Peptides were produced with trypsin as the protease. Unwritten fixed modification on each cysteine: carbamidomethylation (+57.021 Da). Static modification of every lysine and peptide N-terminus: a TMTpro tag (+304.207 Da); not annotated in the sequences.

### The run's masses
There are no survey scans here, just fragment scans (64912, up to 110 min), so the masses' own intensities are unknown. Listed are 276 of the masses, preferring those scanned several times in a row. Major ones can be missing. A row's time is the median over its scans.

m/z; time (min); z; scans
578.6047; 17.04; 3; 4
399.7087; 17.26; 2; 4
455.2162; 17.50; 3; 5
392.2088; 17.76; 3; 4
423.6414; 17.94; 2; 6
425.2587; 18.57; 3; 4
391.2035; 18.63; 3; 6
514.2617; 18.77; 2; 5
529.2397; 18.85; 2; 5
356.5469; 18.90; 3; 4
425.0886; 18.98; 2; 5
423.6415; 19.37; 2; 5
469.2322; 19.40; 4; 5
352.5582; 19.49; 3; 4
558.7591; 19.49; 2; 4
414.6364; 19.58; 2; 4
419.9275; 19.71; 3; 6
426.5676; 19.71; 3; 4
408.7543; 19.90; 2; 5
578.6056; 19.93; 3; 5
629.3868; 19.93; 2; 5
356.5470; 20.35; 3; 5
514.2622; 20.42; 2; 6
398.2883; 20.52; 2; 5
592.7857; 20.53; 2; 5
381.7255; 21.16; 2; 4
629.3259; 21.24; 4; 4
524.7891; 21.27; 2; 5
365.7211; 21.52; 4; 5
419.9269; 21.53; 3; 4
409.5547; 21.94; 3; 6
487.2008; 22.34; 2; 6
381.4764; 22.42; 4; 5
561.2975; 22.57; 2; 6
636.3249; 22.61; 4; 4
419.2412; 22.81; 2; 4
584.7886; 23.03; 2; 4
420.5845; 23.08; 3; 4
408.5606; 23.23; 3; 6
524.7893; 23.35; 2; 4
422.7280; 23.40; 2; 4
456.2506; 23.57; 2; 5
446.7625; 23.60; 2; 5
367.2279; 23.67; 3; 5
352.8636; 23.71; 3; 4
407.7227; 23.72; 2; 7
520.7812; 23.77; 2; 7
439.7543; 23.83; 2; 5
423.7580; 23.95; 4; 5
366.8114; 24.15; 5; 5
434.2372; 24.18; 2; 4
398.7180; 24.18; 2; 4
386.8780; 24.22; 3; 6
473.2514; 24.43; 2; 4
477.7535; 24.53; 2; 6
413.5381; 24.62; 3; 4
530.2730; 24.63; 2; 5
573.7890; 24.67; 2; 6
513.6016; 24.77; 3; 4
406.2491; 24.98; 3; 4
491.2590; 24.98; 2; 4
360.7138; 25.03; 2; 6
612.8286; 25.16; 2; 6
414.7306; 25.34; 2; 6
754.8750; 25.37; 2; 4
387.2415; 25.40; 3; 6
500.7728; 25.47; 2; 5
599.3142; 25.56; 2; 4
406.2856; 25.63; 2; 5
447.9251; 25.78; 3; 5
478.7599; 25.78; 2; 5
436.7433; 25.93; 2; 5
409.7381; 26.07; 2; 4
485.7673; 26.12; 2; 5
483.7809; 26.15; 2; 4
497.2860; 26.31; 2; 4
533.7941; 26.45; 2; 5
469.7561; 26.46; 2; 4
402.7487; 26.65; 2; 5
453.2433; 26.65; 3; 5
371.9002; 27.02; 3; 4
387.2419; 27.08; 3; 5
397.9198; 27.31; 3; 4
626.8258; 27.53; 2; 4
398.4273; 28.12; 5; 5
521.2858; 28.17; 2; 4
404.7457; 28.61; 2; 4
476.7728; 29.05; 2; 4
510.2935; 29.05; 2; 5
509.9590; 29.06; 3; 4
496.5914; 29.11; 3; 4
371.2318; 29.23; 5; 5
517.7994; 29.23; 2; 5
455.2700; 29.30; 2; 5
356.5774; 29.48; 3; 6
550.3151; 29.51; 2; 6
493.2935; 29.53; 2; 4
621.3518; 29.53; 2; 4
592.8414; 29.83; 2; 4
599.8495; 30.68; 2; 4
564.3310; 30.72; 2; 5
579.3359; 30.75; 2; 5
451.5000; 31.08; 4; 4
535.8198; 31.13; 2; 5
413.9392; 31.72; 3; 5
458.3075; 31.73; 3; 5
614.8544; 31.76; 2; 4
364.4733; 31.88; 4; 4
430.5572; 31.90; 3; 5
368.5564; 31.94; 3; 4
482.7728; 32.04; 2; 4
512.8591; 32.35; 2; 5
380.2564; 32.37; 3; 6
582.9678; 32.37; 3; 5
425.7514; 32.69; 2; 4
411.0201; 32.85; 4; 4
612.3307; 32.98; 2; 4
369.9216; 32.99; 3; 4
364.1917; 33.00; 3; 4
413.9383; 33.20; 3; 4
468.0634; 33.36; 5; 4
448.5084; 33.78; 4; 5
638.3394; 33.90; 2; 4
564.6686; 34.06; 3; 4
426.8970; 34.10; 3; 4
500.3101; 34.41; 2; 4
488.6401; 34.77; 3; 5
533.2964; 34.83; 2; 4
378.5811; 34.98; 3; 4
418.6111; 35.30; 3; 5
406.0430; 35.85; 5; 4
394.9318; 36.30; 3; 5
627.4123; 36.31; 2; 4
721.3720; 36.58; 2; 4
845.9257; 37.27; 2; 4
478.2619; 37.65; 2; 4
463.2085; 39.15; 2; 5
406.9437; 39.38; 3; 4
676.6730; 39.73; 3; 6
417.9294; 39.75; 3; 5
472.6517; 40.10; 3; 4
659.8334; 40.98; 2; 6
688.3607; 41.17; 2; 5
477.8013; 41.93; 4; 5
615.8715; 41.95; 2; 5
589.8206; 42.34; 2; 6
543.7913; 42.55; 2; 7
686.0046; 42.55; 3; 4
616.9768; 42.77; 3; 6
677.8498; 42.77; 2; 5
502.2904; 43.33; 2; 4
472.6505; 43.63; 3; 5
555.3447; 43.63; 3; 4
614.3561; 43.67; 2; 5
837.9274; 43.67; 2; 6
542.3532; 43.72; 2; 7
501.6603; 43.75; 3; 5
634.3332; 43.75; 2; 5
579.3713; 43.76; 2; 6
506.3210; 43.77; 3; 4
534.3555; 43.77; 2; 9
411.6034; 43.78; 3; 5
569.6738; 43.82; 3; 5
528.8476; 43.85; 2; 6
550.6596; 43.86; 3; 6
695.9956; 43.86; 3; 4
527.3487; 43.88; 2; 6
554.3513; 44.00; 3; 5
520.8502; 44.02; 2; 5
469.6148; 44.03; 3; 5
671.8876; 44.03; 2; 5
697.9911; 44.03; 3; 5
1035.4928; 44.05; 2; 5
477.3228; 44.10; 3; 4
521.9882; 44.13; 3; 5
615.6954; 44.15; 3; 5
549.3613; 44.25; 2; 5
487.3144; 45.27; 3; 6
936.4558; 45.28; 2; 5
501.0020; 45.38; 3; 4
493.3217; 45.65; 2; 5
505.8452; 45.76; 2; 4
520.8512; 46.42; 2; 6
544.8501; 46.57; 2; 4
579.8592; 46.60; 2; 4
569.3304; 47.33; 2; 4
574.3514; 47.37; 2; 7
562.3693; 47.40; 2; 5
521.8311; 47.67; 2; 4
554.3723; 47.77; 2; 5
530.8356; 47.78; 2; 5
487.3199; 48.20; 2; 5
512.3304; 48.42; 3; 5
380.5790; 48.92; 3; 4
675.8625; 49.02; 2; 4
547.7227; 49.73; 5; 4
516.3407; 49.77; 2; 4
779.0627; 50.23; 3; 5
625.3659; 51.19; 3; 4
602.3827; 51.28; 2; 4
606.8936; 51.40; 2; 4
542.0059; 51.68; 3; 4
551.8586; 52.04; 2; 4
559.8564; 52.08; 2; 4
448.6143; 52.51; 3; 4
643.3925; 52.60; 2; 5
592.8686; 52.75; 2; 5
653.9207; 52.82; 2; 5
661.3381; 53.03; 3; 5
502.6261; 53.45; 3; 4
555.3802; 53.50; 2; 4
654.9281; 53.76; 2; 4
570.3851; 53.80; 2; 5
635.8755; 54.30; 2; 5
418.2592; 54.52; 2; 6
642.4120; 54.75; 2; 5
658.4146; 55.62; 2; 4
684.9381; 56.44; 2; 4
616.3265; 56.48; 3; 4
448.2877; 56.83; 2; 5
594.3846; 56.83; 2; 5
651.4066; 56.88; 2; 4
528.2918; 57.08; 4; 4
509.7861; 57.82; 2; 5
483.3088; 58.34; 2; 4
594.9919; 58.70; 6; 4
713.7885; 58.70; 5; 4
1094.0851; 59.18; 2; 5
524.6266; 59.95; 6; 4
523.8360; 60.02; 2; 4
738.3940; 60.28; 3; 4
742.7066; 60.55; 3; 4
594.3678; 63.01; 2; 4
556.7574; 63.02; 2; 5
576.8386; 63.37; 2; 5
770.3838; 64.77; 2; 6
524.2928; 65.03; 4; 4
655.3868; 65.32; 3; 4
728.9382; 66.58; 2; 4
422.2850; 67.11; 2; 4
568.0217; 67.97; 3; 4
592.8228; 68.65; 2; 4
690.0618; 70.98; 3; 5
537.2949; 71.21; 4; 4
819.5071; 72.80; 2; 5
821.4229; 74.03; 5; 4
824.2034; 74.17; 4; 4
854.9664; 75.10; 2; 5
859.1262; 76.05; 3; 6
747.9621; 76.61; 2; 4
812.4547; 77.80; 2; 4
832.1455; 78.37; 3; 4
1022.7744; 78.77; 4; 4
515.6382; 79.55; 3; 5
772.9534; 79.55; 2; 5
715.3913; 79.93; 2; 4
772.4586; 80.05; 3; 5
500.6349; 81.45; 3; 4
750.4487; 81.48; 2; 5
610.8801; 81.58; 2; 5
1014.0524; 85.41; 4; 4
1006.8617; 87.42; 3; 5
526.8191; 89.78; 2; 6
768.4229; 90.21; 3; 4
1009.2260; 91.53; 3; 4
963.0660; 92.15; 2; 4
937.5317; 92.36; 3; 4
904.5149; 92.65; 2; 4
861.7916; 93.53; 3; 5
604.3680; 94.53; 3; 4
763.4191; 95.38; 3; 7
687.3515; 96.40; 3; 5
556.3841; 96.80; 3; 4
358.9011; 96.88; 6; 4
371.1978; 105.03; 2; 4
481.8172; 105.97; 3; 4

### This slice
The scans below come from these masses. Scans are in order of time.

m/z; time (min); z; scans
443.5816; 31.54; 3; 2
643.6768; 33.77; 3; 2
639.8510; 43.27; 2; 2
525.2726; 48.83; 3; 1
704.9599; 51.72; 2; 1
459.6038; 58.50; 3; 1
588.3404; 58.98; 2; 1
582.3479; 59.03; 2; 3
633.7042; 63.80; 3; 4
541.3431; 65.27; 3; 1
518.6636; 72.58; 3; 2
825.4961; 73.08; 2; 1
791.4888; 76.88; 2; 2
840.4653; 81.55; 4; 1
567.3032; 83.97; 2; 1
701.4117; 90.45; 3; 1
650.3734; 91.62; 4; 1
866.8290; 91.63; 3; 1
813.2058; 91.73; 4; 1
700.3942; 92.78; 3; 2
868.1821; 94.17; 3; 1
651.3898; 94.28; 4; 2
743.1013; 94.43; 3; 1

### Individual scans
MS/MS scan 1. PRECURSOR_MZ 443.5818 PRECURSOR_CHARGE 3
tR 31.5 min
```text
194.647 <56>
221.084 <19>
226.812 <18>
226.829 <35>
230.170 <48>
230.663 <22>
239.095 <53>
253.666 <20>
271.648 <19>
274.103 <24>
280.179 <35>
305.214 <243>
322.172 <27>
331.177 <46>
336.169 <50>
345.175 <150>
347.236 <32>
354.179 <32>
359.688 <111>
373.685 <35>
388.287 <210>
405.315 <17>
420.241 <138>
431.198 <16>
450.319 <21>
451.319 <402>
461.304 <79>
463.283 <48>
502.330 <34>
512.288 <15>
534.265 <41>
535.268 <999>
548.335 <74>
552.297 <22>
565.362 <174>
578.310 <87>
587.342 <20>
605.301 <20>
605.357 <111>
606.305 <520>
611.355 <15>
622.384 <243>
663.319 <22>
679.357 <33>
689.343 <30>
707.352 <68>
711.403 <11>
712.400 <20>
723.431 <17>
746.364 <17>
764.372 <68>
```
Rank 1: DDATGNK
Match probability: 0.99
Labelled peaks:
305.214 → cleaved tag
420.241 → b1
451.319 → y1
535.268 → b2
548.335 → y2-NH3
565.362 → y2
578.310 → a3
605.357 → y3-NH3
606.305 → b3
622.384 → y3
679.357 → a4
689.343 → b4-H2O
707.352 → b4
723.431 → y4
746.364 → b5-H2O
764.372 → b5

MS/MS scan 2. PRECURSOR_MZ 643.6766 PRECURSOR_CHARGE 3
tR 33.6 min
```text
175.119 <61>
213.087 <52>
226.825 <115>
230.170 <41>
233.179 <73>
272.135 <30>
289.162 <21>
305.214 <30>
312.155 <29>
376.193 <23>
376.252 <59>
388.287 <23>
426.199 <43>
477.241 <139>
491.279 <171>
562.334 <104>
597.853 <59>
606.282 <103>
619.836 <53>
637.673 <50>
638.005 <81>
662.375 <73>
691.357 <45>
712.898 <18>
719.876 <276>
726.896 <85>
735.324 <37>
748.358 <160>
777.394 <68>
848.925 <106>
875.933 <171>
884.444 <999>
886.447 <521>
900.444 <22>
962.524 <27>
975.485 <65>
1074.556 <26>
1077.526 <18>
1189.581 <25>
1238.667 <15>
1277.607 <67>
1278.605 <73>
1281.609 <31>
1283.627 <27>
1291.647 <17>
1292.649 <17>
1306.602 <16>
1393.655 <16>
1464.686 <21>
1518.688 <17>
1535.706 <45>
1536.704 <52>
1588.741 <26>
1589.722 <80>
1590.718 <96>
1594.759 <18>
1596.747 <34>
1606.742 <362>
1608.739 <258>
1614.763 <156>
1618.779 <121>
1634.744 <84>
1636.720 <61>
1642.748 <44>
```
Rank 1: ADAEKAEETSNR
Match probability: 0.99
Labelled peaks:
175.119 → y1
272.135 → y2-NH3
289.162 → y2
305.214 → cleaved tag
376.193 → y3
376.252 → b1
477.241 → y4
491.279 → b2
562.334 → b5 2+
597.853 → b6 2+
606.282 → y5
619.836 → y8 2+
637.673 → precursor-H2O 3+
638.005 → precursor-NH3 3+
662.375 → b7 2+
691.357 → b4
719.876 → y10 2+
726.896 → b8 2+
735.324 → y6
777.394 → y11 2+
1238.667 → y8

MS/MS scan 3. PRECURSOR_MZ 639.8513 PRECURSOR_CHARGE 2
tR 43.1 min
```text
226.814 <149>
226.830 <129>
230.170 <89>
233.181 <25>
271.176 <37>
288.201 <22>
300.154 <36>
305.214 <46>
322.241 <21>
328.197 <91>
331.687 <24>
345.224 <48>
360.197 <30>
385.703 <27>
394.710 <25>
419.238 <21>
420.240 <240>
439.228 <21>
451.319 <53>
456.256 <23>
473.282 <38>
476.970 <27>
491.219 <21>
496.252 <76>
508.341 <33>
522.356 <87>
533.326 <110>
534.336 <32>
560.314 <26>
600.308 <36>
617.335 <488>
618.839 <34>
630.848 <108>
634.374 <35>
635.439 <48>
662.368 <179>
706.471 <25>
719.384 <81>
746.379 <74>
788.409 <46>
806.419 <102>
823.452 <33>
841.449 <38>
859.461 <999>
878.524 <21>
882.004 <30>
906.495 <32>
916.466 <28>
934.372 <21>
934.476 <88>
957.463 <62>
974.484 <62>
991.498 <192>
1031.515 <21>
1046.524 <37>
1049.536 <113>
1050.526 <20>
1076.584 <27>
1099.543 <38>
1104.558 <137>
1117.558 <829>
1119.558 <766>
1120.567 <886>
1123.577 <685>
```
Rank 1: DLEGSQGLR
Match probability: 0.99
Labelled peaks:
271.176 → y2-NH3
288.201 → y2
300.154 → internal LEG
305.214 → cleaved tag
328.197 → y3-NH3
345.224 → y3
420.240 → b1
456.256 → y4-NH3
473.282 → y4
533.326 → b2
560.314 → y5
600.308 → y6-NH3
617.335 → y6
630.848 → precursor-H2O 2+
634.374 → a3
662.368 → b3
719.384 → b4
746.379 → y7
788.409 → b5-H2O
806.419 → b5
841.449 → y8-H2O
859.461 → y8
916.466 → b6-H2O
934.476 → b6
991.498 → b7

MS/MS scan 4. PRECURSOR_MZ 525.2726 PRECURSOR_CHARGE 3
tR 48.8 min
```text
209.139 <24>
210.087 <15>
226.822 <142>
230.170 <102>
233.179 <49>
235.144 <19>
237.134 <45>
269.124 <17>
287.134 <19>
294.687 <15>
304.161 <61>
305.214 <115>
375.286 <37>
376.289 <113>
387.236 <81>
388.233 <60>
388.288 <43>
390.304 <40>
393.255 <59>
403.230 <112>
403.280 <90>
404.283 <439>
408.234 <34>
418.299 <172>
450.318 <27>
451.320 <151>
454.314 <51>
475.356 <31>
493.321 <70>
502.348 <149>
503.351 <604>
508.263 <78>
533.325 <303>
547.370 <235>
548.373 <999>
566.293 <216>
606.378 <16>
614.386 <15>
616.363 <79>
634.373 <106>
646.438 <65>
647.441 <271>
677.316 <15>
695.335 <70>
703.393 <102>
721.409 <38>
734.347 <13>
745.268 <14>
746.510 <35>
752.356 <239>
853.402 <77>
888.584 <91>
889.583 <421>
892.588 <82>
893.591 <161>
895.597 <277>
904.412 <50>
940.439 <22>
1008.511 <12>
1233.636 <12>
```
Rank 1: IDTSTGEYVER
Match probability: 0.99
Labelled peaks:
287.134 → y2-NH3
304.161 → y2
305.214 → cleaved tag
390.304 → a1
403.230 → y3
418.299 → b1
533.325 → b2
566.293 → y4
606.378 → a3
616.363 → b3-H2O
634.373 → b3
695.335 → y5
703.393 → b4-H2O
721.409 → b4
734.347 → y6-H2O
752.356 → y6
853.402 → y7
940.439 → y8
1008.511 → b7

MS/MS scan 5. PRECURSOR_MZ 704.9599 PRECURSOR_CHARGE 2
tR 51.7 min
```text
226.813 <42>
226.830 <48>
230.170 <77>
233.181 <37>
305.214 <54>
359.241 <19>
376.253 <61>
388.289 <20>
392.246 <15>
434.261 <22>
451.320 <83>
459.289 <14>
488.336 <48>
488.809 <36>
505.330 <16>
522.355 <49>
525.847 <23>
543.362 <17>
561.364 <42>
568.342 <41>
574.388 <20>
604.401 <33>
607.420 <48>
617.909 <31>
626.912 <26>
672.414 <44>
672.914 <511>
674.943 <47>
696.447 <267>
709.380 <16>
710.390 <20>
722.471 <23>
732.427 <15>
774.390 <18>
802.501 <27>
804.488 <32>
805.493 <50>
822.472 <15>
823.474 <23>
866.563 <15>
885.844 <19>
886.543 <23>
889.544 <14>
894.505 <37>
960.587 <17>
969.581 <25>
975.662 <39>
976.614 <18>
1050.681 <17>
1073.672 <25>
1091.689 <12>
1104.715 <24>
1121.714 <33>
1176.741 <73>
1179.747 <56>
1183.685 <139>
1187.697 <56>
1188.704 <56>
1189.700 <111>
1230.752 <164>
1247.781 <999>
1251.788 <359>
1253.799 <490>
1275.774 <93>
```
Rank 1: EKLAALR
Match probability: 0.90
Labelled peaks:
305.214 → cleaved tag
359.241 → y3
434.261 → b1
488.336 → y6 2+
525.847 → b4 2+
543.362 → y5
561.364 → b5 2+
617.909 → b6 2+
696.447 → precursor-NH3 2+
866.563 → b2
975.662 → y6
1050.681 → b4
1121.714 → b5

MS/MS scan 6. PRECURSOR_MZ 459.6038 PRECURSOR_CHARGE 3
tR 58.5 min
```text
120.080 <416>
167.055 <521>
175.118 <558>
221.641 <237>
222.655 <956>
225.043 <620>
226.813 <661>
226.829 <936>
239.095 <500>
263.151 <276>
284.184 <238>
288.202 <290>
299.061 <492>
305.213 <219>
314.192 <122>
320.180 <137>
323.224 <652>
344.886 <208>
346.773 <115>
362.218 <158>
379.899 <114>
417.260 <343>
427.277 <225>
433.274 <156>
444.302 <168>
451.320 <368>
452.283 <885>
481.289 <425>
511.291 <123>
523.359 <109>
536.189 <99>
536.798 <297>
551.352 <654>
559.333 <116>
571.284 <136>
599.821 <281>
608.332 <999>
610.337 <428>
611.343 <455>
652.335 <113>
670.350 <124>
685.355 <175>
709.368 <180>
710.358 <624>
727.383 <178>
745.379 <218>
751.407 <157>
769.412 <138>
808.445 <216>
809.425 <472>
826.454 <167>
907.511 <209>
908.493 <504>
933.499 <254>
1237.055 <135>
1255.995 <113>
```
Rank 1: FVVE(-18.01)GDLRR
Match probability: 0.55
Competing matches: FVVEGD(-18.01)LRR (0.30)
Labelled peaks for the leading candidate:
120.080 → Imm-F
175.118 → y1
222.655 → y3 2+
305.213 → cleaved tag
314.192 → y2-NH3
427.277 → y3-NH3
444.302 → y3
452.283 → b1
523.359 → a2
551.352 → b2
559.333 → y4
709.368 → y6-H2O
710.358 → y6-NH3
727.383 → y6
808.445 → y7-H2O
809.425 → y7-NH3
826.454 → y7
907.511 → y8-H2O
908.493 → y8-NH3
933.499 → b6

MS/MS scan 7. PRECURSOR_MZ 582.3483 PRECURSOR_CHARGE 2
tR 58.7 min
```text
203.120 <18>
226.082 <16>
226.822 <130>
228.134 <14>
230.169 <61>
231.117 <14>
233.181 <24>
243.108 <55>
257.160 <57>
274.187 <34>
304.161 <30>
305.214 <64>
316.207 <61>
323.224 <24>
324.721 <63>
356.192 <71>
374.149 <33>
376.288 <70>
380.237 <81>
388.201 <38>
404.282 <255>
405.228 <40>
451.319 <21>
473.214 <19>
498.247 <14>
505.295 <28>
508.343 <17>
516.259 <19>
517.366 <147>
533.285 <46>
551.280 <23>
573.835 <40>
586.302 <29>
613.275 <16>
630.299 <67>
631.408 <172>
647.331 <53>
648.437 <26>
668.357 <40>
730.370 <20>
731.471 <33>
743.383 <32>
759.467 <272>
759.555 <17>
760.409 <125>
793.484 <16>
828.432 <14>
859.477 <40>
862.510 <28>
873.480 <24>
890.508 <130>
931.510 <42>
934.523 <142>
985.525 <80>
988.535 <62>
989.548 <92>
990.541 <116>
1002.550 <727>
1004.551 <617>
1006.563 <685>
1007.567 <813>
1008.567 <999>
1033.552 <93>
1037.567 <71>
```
Rank 1: VLNQMVR
Match probability: 0.99
Labelled peaks:
257.160 → y2-NH3
274.187 → y2
305.214 → cleaved tag
356.192 → internal LNQ
374.149 → internal NQM
376.288 → a1
388.201 → y3-NH3
404.282 → b1
405.228 → y3
473.214 → internal NQMV
516.259 → y4-NH3
517.366 → b2
533.285 → y4
573.835 → precursor-NH3 2+
630.299 → y5-NH3
631.408 → b3
647.331 → y5
731.471 → a4
743.383 → y6-NH3
759.467 → b4
760.409 → y6
862.510 → a5
873.480 → b5-NH3
890.508 → b5

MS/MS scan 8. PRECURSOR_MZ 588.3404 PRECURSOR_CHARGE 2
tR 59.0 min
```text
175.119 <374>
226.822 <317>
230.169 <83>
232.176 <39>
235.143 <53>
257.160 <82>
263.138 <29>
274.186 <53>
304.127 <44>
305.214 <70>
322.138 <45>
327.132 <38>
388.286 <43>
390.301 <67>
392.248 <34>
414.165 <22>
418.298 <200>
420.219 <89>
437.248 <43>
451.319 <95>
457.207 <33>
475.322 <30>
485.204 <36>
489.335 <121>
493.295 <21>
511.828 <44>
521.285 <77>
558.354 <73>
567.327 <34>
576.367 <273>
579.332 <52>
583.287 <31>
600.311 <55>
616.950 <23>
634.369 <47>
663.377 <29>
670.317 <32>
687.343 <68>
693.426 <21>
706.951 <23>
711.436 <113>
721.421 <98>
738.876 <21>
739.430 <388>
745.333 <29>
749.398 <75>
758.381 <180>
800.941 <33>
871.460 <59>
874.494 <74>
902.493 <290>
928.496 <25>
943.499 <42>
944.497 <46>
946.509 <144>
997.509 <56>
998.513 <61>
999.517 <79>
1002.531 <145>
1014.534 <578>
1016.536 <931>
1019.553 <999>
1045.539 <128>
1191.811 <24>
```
Rank 1: LASYYVR
Match probability: 0.99
Labelled peaks:
175.119 → y1
257.160 → y2-NH3
274.186 → y2
304.127 → internal ASY-H2O
305.214 → cleaved tag
322.138 → internal ASY
390.301 → a1
414.165 → internal SYY
418.298 → b1
420.219 → y3-NH3
437.248 → y3
485.204 → internal ASYY
489.335 → b2
558.354 → b3-H2O
576.367 → b3
579.332 → precursor-H2O 2+
583.287 → y4-NH3
600.311 → y4
670.317 → y5-NH3
687.343 → y5
711.436 → a4
721.421 → b4-H2O
739.430 → b4
758.381 → y6
874.494 → a5
902.493 → b5

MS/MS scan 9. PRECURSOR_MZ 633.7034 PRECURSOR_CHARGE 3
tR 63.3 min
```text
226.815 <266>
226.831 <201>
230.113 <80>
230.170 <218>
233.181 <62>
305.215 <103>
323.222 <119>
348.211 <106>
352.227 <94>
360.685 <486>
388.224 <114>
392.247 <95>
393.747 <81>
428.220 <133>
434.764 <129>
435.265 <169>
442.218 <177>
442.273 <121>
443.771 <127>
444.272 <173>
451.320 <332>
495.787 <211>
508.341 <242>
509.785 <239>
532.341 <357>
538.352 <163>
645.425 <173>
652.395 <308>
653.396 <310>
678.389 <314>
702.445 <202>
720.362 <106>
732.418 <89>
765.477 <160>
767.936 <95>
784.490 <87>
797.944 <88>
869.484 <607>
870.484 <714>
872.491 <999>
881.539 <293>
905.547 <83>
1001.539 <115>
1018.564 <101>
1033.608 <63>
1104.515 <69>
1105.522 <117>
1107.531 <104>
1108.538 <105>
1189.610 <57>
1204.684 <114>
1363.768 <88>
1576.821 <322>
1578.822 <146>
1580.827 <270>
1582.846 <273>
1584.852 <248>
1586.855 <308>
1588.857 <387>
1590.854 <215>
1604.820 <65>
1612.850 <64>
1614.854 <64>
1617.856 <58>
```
Rank 1: SFRPPEPYLGK
Match probability: 0.99
Labelled peaks:
305.215 → cleaved tag
348.211 → b3 2+
388.224 → b4-NH3 2+
392.247 → b1
451.320 → y1
508.341 → y2
509.785 → b6 2+
678.389 → b3-NH3
784.490 → y4
872.491 → b5-NH3
881.539 → y5
1001.539 → b6-NH3
1018.564 → b6
1204.684 → y8

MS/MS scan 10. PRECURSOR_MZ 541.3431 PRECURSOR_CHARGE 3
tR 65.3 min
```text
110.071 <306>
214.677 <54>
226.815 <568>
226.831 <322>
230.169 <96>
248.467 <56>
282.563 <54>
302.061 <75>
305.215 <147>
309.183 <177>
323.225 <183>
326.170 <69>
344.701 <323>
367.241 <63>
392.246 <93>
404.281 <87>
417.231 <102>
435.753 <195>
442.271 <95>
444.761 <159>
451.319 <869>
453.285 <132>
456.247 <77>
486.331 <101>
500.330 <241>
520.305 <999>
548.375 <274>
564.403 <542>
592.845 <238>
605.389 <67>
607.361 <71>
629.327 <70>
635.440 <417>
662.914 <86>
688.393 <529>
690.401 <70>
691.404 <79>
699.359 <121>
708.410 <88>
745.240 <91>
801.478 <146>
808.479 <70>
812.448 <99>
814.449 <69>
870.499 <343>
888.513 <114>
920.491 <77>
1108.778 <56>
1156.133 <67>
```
Rank 1: SQPALSVAIK
Match probability: 0.99
Labelled peaks:
305.215 → cleaved tag
392.246 → b1
451.319 → y1
520.305 → b2
564.403 → y2
635.440 → y3
688.393 → b4
801.478 → b5
870.499 → b6-H2O
888.513 → b6

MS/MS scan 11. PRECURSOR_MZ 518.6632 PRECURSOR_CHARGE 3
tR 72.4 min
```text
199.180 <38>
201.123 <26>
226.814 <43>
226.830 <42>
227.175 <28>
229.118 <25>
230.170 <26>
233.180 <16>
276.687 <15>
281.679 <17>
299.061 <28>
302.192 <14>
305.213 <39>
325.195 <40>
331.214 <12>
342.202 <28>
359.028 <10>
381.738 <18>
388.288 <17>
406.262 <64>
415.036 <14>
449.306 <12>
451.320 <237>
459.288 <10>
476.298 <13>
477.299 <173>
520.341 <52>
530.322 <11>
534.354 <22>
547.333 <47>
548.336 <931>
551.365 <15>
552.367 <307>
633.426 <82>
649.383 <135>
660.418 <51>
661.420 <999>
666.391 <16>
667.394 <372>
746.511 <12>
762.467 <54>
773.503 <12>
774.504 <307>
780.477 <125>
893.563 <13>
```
Rank 1: TAAILLDTK
Match probability: 0.99
Labelled peaks:
199.180 → internal IL-CO
201.123 → internal LD-CO
227.175 → internal IL
229.118 → internal LD
276.687 → y2 2+
305.213 → cleaved tag
325.195 → y3-H2O 2+
342.202 → internal LLD
381.738 → y4-H2O 2+
406.262 → b1
449.306 → a2
451.320 → y1
459.288 → b2-H2O
477.299 → b2
520.341 → a3
530.322 → b3-H2O
534.354 → y2-H2O
548.336 → b3
552.367 → y2
633.426 → a4
649.383 → y3-H2O
661.420 → b4
667.394 → y3
746.511 → a5
762.467 → y4-H2O
774.504 → b5
780.477 → y4
893.563 → y5

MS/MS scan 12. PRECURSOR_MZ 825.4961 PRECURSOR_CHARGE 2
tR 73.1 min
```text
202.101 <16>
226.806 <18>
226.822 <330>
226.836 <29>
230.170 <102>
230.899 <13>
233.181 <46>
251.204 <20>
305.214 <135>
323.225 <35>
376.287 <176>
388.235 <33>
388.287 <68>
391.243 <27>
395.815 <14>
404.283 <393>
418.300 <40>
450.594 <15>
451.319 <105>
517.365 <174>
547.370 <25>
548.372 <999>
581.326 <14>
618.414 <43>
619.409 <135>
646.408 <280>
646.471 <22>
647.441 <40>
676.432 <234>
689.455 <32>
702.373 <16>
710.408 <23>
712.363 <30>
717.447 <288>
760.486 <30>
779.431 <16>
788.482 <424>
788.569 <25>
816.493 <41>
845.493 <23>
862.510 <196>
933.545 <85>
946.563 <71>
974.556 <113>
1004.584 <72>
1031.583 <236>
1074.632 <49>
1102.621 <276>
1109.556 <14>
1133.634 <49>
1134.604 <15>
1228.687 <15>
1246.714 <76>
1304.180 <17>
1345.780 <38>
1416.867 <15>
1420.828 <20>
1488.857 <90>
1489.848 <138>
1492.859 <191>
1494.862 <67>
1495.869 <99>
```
Rank 1: VIEAAWGAPK
Match probability: 0.99
Labelled peaks:
305.214 → cleaved tag
376.287 → a1
404.283 → b1
451.319 → y1
517.365 → b2
548.372 → y2
618.414 → a3
619.409 → y3
646.408 → b3
676.432 → y4
689.455 → a4
717.447 → b4
760.486 → a5
788.482 → b5
816.493 → precursor-H2O 2+
862.510 → y5
933.545 → y6
946.563 → a6
974.556 → b6
1004.584 → y7
1031.583 → b7
1074.632 → a8
1102.621 → b8
1133.634 → y8
1246.714 → y9

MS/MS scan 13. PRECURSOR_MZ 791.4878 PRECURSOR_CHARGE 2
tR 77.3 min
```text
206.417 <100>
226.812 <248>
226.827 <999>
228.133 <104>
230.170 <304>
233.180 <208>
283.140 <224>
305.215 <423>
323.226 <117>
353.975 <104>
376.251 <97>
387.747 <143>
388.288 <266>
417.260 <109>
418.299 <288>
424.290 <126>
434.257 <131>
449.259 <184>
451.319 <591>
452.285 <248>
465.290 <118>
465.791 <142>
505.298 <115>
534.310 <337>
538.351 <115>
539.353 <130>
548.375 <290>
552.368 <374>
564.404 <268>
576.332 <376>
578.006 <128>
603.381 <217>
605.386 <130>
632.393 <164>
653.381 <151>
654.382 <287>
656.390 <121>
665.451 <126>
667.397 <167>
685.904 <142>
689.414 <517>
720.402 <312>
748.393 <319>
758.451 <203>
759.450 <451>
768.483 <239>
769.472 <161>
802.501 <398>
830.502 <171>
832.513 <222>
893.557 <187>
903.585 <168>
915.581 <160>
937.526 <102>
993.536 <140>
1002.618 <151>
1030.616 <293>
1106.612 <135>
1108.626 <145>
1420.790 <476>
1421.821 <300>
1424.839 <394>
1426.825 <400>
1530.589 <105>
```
Relative to scan 11, the neutral mass is about 27.99 Da heavier. Shared peaks include that scan's y1, y2, y3 and y5. Moved by the same mass: that scan's b1 to 434.257, b2 to 505.298, b3 to 576.332, b4 to 689.414, b5 to 802.501.
Rank 1: T(+27.99)AAILLDTK
Match probability: 0.90
Labelled peaks:
305.215 → cleaved tag
434.257 → b1
451.319 → y1
505.298 → b2
539.353 → y7 2+
552.368 → y2
576.332 → b3
667.397 → y3
689.414 → b4
802.501 → b5
893.557 → y5
915.581 → b6
1002.618 → a7
1030.616 → b7

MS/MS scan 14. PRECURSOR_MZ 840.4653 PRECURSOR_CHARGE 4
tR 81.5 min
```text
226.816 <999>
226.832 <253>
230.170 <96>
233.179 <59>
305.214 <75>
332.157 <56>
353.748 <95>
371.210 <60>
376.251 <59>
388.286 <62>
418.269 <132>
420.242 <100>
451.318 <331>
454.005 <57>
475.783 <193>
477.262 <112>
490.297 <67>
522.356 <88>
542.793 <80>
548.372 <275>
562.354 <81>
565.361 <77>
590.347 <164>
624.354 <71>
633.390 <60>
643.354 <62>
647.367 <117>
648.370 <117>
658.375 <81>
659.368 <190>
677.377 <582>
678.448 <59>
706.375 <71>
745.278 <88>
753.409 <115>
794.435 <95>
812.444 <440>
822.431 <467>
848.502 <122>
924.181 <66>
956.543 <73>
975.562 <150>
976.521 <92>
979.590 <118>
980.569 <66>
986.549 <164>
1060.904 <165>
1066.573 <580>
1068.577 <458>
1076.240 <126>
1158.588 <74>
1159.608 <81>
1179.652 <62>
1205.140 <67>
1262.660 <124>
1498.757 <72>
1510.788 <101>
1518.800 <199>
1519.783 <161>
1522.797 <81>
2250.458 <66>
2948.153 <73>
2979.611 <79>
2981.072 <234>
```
Rank 1: DGISYTFSIVPNALGKDDEVRK plus a sodium ion in place of a proton (+21.982 Da), site not determined
Match probability: 0.40
Labelled peaks:
305.214 → cleaved tag
353.748 → y3 2+
418.269 → y4 2+
420.242 → b1
451.318 → y1
475.783 → y5 2+
477.262 → b2
562.354 → a3
590.347 → b3
659.368 → b4-H2O
677.377 → b4
822.431 → b5-H2O
986.549 → y12 2+
1205.140 → b17 2+
1262.660 → b18 2+

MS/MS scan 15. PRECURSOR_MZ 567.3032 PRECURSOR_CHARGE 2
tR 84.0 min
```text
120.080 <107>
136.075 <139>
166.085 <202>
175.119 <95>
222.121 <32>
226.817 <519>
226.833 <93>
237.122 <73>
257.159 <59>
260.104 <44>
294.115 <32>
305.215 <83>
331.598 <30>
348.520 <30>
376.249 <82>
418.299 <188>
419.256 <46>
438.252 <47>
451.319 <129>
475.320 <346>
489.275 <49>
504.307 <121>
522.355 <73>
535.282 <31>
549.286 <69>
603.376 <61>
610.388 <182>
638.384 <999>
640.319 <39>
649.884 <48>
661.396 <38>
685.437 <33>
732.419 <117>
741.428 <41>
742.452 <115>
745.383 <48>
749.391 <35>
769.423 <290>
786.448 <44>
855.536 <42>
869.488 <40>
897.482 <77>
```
Rank 1: unknown

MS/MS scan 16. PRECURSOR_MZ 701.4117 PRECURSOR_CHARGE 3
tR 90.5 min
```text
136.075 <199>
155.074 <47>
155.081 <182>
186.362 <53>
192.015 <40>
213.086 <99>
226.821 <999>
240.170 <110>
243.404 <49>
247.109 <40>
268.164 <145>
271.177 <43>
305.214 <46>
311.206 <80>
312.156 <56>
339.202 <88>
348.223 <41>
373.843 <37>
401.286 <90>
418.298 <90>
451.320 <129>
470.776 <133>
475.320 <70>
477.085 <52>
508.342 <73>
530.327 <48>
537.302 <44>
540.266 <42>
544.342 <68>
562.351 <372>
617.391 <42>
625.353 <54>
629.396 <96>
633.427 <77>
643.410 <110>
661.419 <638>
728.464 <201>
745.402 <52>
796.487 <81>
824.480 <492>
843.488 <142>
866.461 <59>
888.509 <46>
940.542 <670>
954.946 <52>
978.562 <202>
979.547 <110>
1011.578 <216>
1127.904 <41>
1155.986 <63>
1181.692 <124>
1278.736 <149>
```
Rank 1: LGSVYPGIAPDVVEILR
Match probability: 0.99
Labelled peaks:
136.075 → Imm-Y
155.081 → internal PG
213.086 → internal PD
268.164 → internal PGI
271.177 → y2-NH3
305.214 → cleaved tag
312.156 → internal PDV
339.202 → internal PGIA
401.286 → y3
418.298 → b1
470.776 → y8 2+
475.320 → b2
530.327 → y4
540.266 → internal PDVVE
544.342 → b3-H2O
562.351 → b3
629.396 → y5
633.427 → a4
643.410 → b4-H2O
661.419 → b4
728.464 → y6
796.487 → a5
824.480 → b5
843.488 → y7
940.542 → y8
978.562 → b7
1011.578 → y9
1181.692 → y11
1278.736 → y12

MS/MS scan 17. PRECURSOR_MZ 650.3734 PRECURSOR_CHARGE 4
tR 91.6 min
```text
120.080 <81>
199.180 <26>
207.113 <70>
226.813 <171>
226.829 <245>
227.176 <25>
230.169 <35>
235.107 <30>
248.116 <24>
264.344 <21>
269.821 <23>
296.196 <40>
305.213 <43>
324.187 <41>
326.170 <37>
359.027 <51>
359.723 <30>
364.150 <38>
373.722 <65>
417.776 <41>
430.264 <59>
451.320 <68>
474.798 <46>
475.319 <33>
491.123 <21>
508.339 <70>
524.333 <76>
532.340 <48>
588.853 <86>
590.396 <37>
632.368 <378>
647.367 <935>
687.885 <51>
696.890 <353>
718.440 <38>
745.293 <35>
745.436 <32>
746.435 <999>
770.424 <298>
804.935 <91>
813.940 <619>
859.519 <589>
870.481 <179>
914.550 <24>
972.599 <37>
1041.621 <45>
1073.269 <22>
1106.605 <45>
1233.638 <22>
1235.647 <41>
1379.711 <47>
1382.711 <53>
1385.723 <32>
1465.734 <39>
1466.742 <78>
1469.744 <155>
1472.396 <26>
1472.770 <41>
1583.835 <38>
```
Rank 1: GLGDVLISFESEVNNIRK
Match probability: 0.99
Labelled peaks:
120.080 → Imm-F
199.180 → internal LI-CO
207.113 → internal SF-CO
227.176 → internal LI
235.107 → internal SF
305.213 → cleaved tag
364.150 → internal SFE
417.776 → y4 2+
451.320 → y1
474.798 → y5 2+
475.319 → b2
524.333 → y6 2+
532.340 → b3
588.853 → y7 2+
590.396 → y2-NH3
632.368 → y8 2+
647.367 → b4
687.885 → y9-H2O 2+
696.890 → y9 2+
718.440 → a5
746.435 → b5
770.424 → y10 2+
804.935 → y11-H2O 2+
813.940 → y11 2+
859.519 → b6
870.481 → y12 2+
972.599 → b7
1041.621 → b8-H2O

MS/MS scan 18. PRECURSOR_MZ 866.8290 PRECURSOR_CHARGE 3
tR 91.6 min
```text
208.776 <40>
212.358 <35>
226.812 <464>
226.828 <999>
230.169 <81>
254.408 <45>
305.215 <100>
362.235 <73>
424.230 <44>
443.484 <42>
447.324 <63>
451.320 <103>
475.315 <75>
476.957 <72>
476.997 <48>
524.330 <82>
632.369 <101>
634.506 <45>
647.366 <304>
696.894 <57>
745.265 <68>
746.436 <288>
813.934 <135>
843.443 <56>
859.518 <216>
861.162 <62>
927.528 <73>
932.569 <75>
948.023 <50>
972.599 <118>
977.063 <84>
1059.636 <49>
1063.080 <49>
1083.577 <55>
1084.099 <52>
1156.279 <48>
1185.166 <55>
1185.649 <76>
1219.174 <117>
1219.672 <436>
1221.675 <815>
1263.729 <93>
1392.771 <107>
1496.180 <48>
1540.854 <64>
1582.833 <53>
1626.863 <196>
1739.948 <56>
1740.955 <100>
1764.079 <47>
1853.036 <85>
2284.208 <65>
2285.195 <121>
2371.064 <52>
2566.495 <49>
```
Same neutral mass as scan 17, at another charge and at about the same time. Shared peaks include that scan's b5, b6, b7, y1, y6 2+, y8 2+, y9 2+ and y11 2+.
Rank 1: GLGDVLISFESEVNNIRK
Match probability: 0.99
Labelled peaks:
305.215 → cleaved tag
362.235 → b1
447.324 → a2
451.320 → y1
475.315 → b2
524.330 → y6 2+
632.369 → y8 2+
647.366 → b4
696.894 → y9 2+
746.436 → b5
813.934 → y11 2+
859.518 → b6
972.599 → b7
1059.636 → b8
1263.729 → y8
1392.771 → y9
1626.863 → y11
1739.948 → y12
1740.955 → y12 isotope
1853.036 → y13

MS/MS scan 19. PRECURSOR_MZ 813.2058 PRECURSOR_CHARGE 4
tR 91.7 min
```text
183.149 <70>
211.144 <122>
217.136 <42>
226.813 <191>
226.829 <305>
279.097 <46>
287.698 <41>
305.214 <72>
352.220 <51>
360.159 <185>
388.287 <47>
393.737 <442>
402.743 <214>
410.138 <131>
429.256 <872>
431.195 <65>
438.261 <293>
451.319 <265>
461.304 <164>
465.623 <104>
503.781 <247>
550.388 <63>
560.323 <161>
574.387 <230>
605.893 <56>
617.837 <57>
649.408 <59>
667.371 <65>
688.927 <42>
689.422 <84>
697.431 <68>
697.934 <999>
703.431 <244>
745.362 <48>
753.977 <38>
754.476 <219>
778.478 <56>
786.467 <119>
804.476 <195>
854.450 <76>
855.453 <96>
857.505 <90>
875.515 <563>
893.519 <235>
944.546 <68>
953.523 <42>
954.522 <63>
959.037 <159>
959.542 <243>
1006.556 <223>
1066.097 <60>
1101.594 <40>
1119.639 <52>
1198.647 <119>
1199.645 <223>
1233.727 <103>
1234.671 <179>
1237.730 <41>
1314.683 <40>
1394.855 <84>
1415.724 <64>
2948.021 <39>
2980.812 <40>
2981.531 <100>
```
Rank 1: GVLETAMLDVMYDIPSKNNVK
Match probability: 0.99
Labelled peaks:
183.149 → internal IP-CO
211.144 → internal IP
279.097 → internal YD
305.214 → cleaved tag
360.159 → internal MLD
410.138 → internal MYD
431.195 → internal AMLD
451.319 → y1
461.304 → b2
465.623 → y7 3+
550.388 → y2
574.387 → b3
605.893 → y5 2+
649.408 → y6 2+
688.927 → y7-H2O 2+
689.422 → y7-NH3 2+
697.934 → y7 2+
703.431 → b4
754.476 → y8 2+
778.478 → y4
786.467 → b5-H2O
804.476 → b5
857.505 → b6-H2O
875.515 → b6
893.519 → y10 2+
944.546 → internal PSKNNV
959.037 → y11 2+
959.542 → y11 2+ isotope
1006.556 → b7
1066.097 → y13 2+
1119.639 → b8
1234.671 → b9
1394.855 → y7

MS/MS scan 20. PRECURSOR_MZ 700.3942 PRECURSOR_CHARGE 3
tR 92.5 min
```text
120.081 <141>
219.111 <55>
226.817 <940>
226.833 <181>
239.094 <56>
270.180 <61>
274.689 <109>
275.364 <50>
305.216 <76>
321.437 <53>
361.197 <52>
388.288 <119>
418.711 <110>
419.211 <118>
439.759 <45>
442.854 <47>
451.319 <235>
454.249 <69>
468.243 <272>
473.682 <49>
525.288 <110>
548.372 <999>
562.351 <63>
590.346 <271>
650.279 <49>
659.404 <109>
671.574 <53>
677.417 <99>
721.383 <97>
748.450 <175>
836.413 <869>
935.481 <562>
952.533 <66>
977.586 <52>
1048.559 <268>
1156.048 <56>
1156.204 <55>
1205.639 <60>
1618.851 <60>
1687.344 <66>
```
Rank 1: DGLMDVLVGFAEPK
Match probability: 0.99
Labelled peaks:
120.081 → Imm-F
219.111 → internal FA
270.180 → internal LVG
274.689 → y2 2+
305.216 → cleaved tag
451.319 → y1
548.372 → y2
562.351 → a3
590.346 → b3
659.404 → y3-H2O
677.417 → y3
721.383 → b4
748.450 → y4
836.413 → b5
935.481 → b6
952.533 → y6
1048.559 → b7

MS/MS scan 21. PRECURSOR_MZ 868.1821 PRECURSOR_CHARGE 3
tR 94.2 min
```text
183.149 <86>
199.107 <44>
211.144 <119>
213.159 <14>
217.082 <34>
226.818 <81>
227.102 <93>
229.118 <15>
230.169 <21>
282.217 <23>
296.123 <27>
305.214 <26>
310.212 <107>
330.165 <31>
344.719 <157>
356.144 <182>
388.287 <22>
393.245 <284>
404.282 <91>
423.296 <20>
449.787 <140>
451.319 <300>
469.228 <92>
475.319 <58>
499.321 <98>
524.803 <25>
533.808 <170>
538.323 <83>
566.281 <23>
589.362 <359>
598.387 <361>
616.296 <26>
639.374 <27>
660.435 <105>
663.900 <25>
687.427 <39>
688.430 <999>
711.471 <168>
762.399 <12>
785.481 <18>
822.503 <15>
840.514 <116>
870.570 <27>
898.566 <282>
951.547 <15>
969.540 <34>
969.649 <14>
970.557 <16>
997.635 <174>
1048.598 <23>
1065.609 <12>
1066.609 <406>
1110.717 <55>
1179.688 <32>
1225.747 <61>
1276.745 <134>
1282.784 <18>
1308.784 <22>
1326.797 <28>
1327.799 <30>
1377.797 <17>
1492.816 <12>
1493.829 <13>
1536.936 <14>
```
Rank 1: VANVPLVLDTPLPEELFK
Match probability: 0.99
Labelled peaks:
183.149 → internal PL-CO
199.107 → internal TP
211.144 → internal PL
213.159 → internal LV
217.082 → internal DT
227.102 → internal PE
229.118 → internal LD
305.214 → cleaved tag
310.212 → internal VPL
330.165 → internal LDT
356.144 → internal PEE
404.282 → b1
423.296 → internal PLVL
451.319 → y1
469.228 → internal LPEE
475.319 → b2
524.803 → y6-H2O 2+
533.808 → y6 2+
538.323 → internal PLVLD
566.281 → internal PLPEE
589.362 → b3
598.387 → y2
616.296 → internal PEELF
639.374 → internal PLVLDT
660.435 → a4
688.430 → b4
711.471 → y3
785.481 → b5
822.503 → y4-H2O
840.514 → y4
870.570 → a6
898.566 → b6
951.547 → y5-H2O
997.635 → b7
1048.598 → y6-H2O
1066.609 → y6
1110.717 → b8
1179.688 → y7
1225.747 → b9
1276.745 → y8
1308.784 → b10-H2O
1326.797 → b10
1327.799 → b10 isotope
1377.797 → y9
1492.816 → y10
1493.829 → y10 isotope
1536.936 → b12

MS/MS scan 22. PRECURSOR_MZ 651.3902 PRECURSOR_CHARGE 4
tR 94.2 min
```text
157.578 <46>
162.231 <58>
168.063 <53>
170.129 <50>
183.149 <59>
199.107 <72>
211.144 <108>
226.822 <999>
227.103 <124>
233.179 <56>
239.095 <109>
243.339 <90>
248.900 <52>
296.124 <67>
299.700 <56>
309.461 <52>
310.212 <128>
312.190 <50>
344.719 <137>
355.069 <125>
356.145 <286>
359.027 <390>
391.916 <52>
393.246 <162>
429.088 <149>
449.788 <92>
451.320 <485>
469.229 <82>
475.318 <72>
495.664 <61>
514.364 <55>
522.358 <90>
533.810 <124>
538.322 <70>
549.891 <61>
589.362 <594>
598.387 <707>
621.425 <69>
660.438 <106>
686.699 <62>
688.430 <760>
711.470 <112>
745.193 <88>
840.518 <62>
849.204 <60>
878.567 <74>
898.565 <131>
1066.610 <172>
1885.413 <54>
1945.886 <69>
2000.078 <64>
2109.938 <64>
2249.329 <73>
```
Same neutral mass as scan 21, at another charge and at about the same time. The peaks in common include scan 21's b4, b6, y1, y2, y3, y4, y6 and y6 2+.
Rank 1: VANVPLVLDTPLPEELFK
Match probability: 0.99
Labelled peaks:
183.149 → internal PL-CO
199.107 → internal TP
211.144 → internal PL
227.103 → internal PE
299.700 → y2 2+
310.212 → internal VPL
312.190 → internal TPL
356.145 → internal PEE
451.320 → y1
469.229 → internal LPEE
475.318 → b2
533.810 → y6 2+
538.322 → internal PLVLD
589.362 → b3
598.387 → y2
660.438 → a4
688.430 → b4
711.470 → y3
840.518 → y4
898.565 → b6
1066.610 → y6

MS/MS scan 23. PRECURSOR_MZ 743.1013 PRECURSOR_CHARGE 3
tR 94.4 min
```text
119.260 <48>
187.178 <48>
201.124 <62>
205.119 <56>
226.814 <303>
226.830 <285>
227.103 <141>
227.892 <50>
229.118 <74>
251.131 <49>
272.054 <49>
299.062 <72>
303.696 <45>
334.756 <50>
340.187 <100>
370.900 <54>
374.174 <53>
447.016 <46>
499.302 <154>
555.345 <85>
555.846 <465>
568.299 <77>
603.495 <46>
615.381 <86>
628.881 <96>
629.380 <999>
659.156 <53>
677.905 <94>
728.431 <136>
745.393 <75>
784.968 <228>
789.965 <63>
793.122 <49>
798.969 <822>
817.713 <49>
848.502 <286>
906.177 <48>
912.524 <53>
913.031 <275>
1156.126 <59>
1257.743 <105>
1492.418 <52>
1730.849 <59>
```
Rank 1: MKELFPEIVEVVSV
Match probability: 0.99
Labelled peaks:
201.124 → internal VE-CO
205.119 → y2
227.103 → internal PE
229.118 → internal VE
340.187 → internal PEI
374.174 → internal FPE
499.302 → b3 2+
555.846 → b4 2+
568.299 → internal PEIVE
629.380 → b5 2+
677.905 → b6 2+
789.965 → b8-H2O 2+
798.969 → b8 2+
848.502 → b9 2+
913.031 → b10 2+
1257.743 → b5

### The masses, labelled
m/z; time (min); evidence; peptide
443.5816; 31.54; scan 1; DDATGNK
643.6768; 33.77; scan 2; ADAEKAEETSNR
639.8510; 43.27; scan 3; DLEGSQGLR
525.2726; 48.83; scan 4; IDTSTGEYVER
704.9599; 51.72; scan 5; EKLAALR
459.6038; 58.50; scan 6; FVVE(-18.01)GDLRR (site uncertain)
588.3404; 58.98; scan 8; LASYYVR
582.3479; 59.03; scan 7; VLNQMVR
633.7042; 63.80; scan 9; SFRPPEPYLGK
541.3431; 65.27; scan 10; SQPALSVAIK
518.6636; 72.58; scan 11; TAAILLDTK
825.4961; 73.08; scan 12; VIEAAWGAPK
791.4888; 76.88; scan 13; T(+27.99)AAILLDTK
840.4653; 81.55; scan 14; DGISYTFSIVPNALGKDDEVRK and a sodium ion in place of a proton (+21.982 Da), position not fixed by the fragments (only a guess)
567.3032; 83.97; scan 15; unlabelled
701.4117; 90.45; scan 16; LGSVYPGIAPDVVEILR
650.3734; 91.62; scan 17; GLGDVLISFESEVNNIRK
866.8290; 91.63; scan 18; GLGDVLISFESEVNNIRK
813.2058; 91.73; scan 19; GVLETAMLDVMYDIPSKNNVK
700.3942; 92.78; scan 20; DGLMDVLVGFAEPK
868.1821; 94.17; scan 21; VANVPLVLDTPLPEELFK
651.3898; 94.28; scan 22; VANVPLVLDTPLPEELFK
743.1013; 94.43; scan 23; MKELFPEIVEVVSV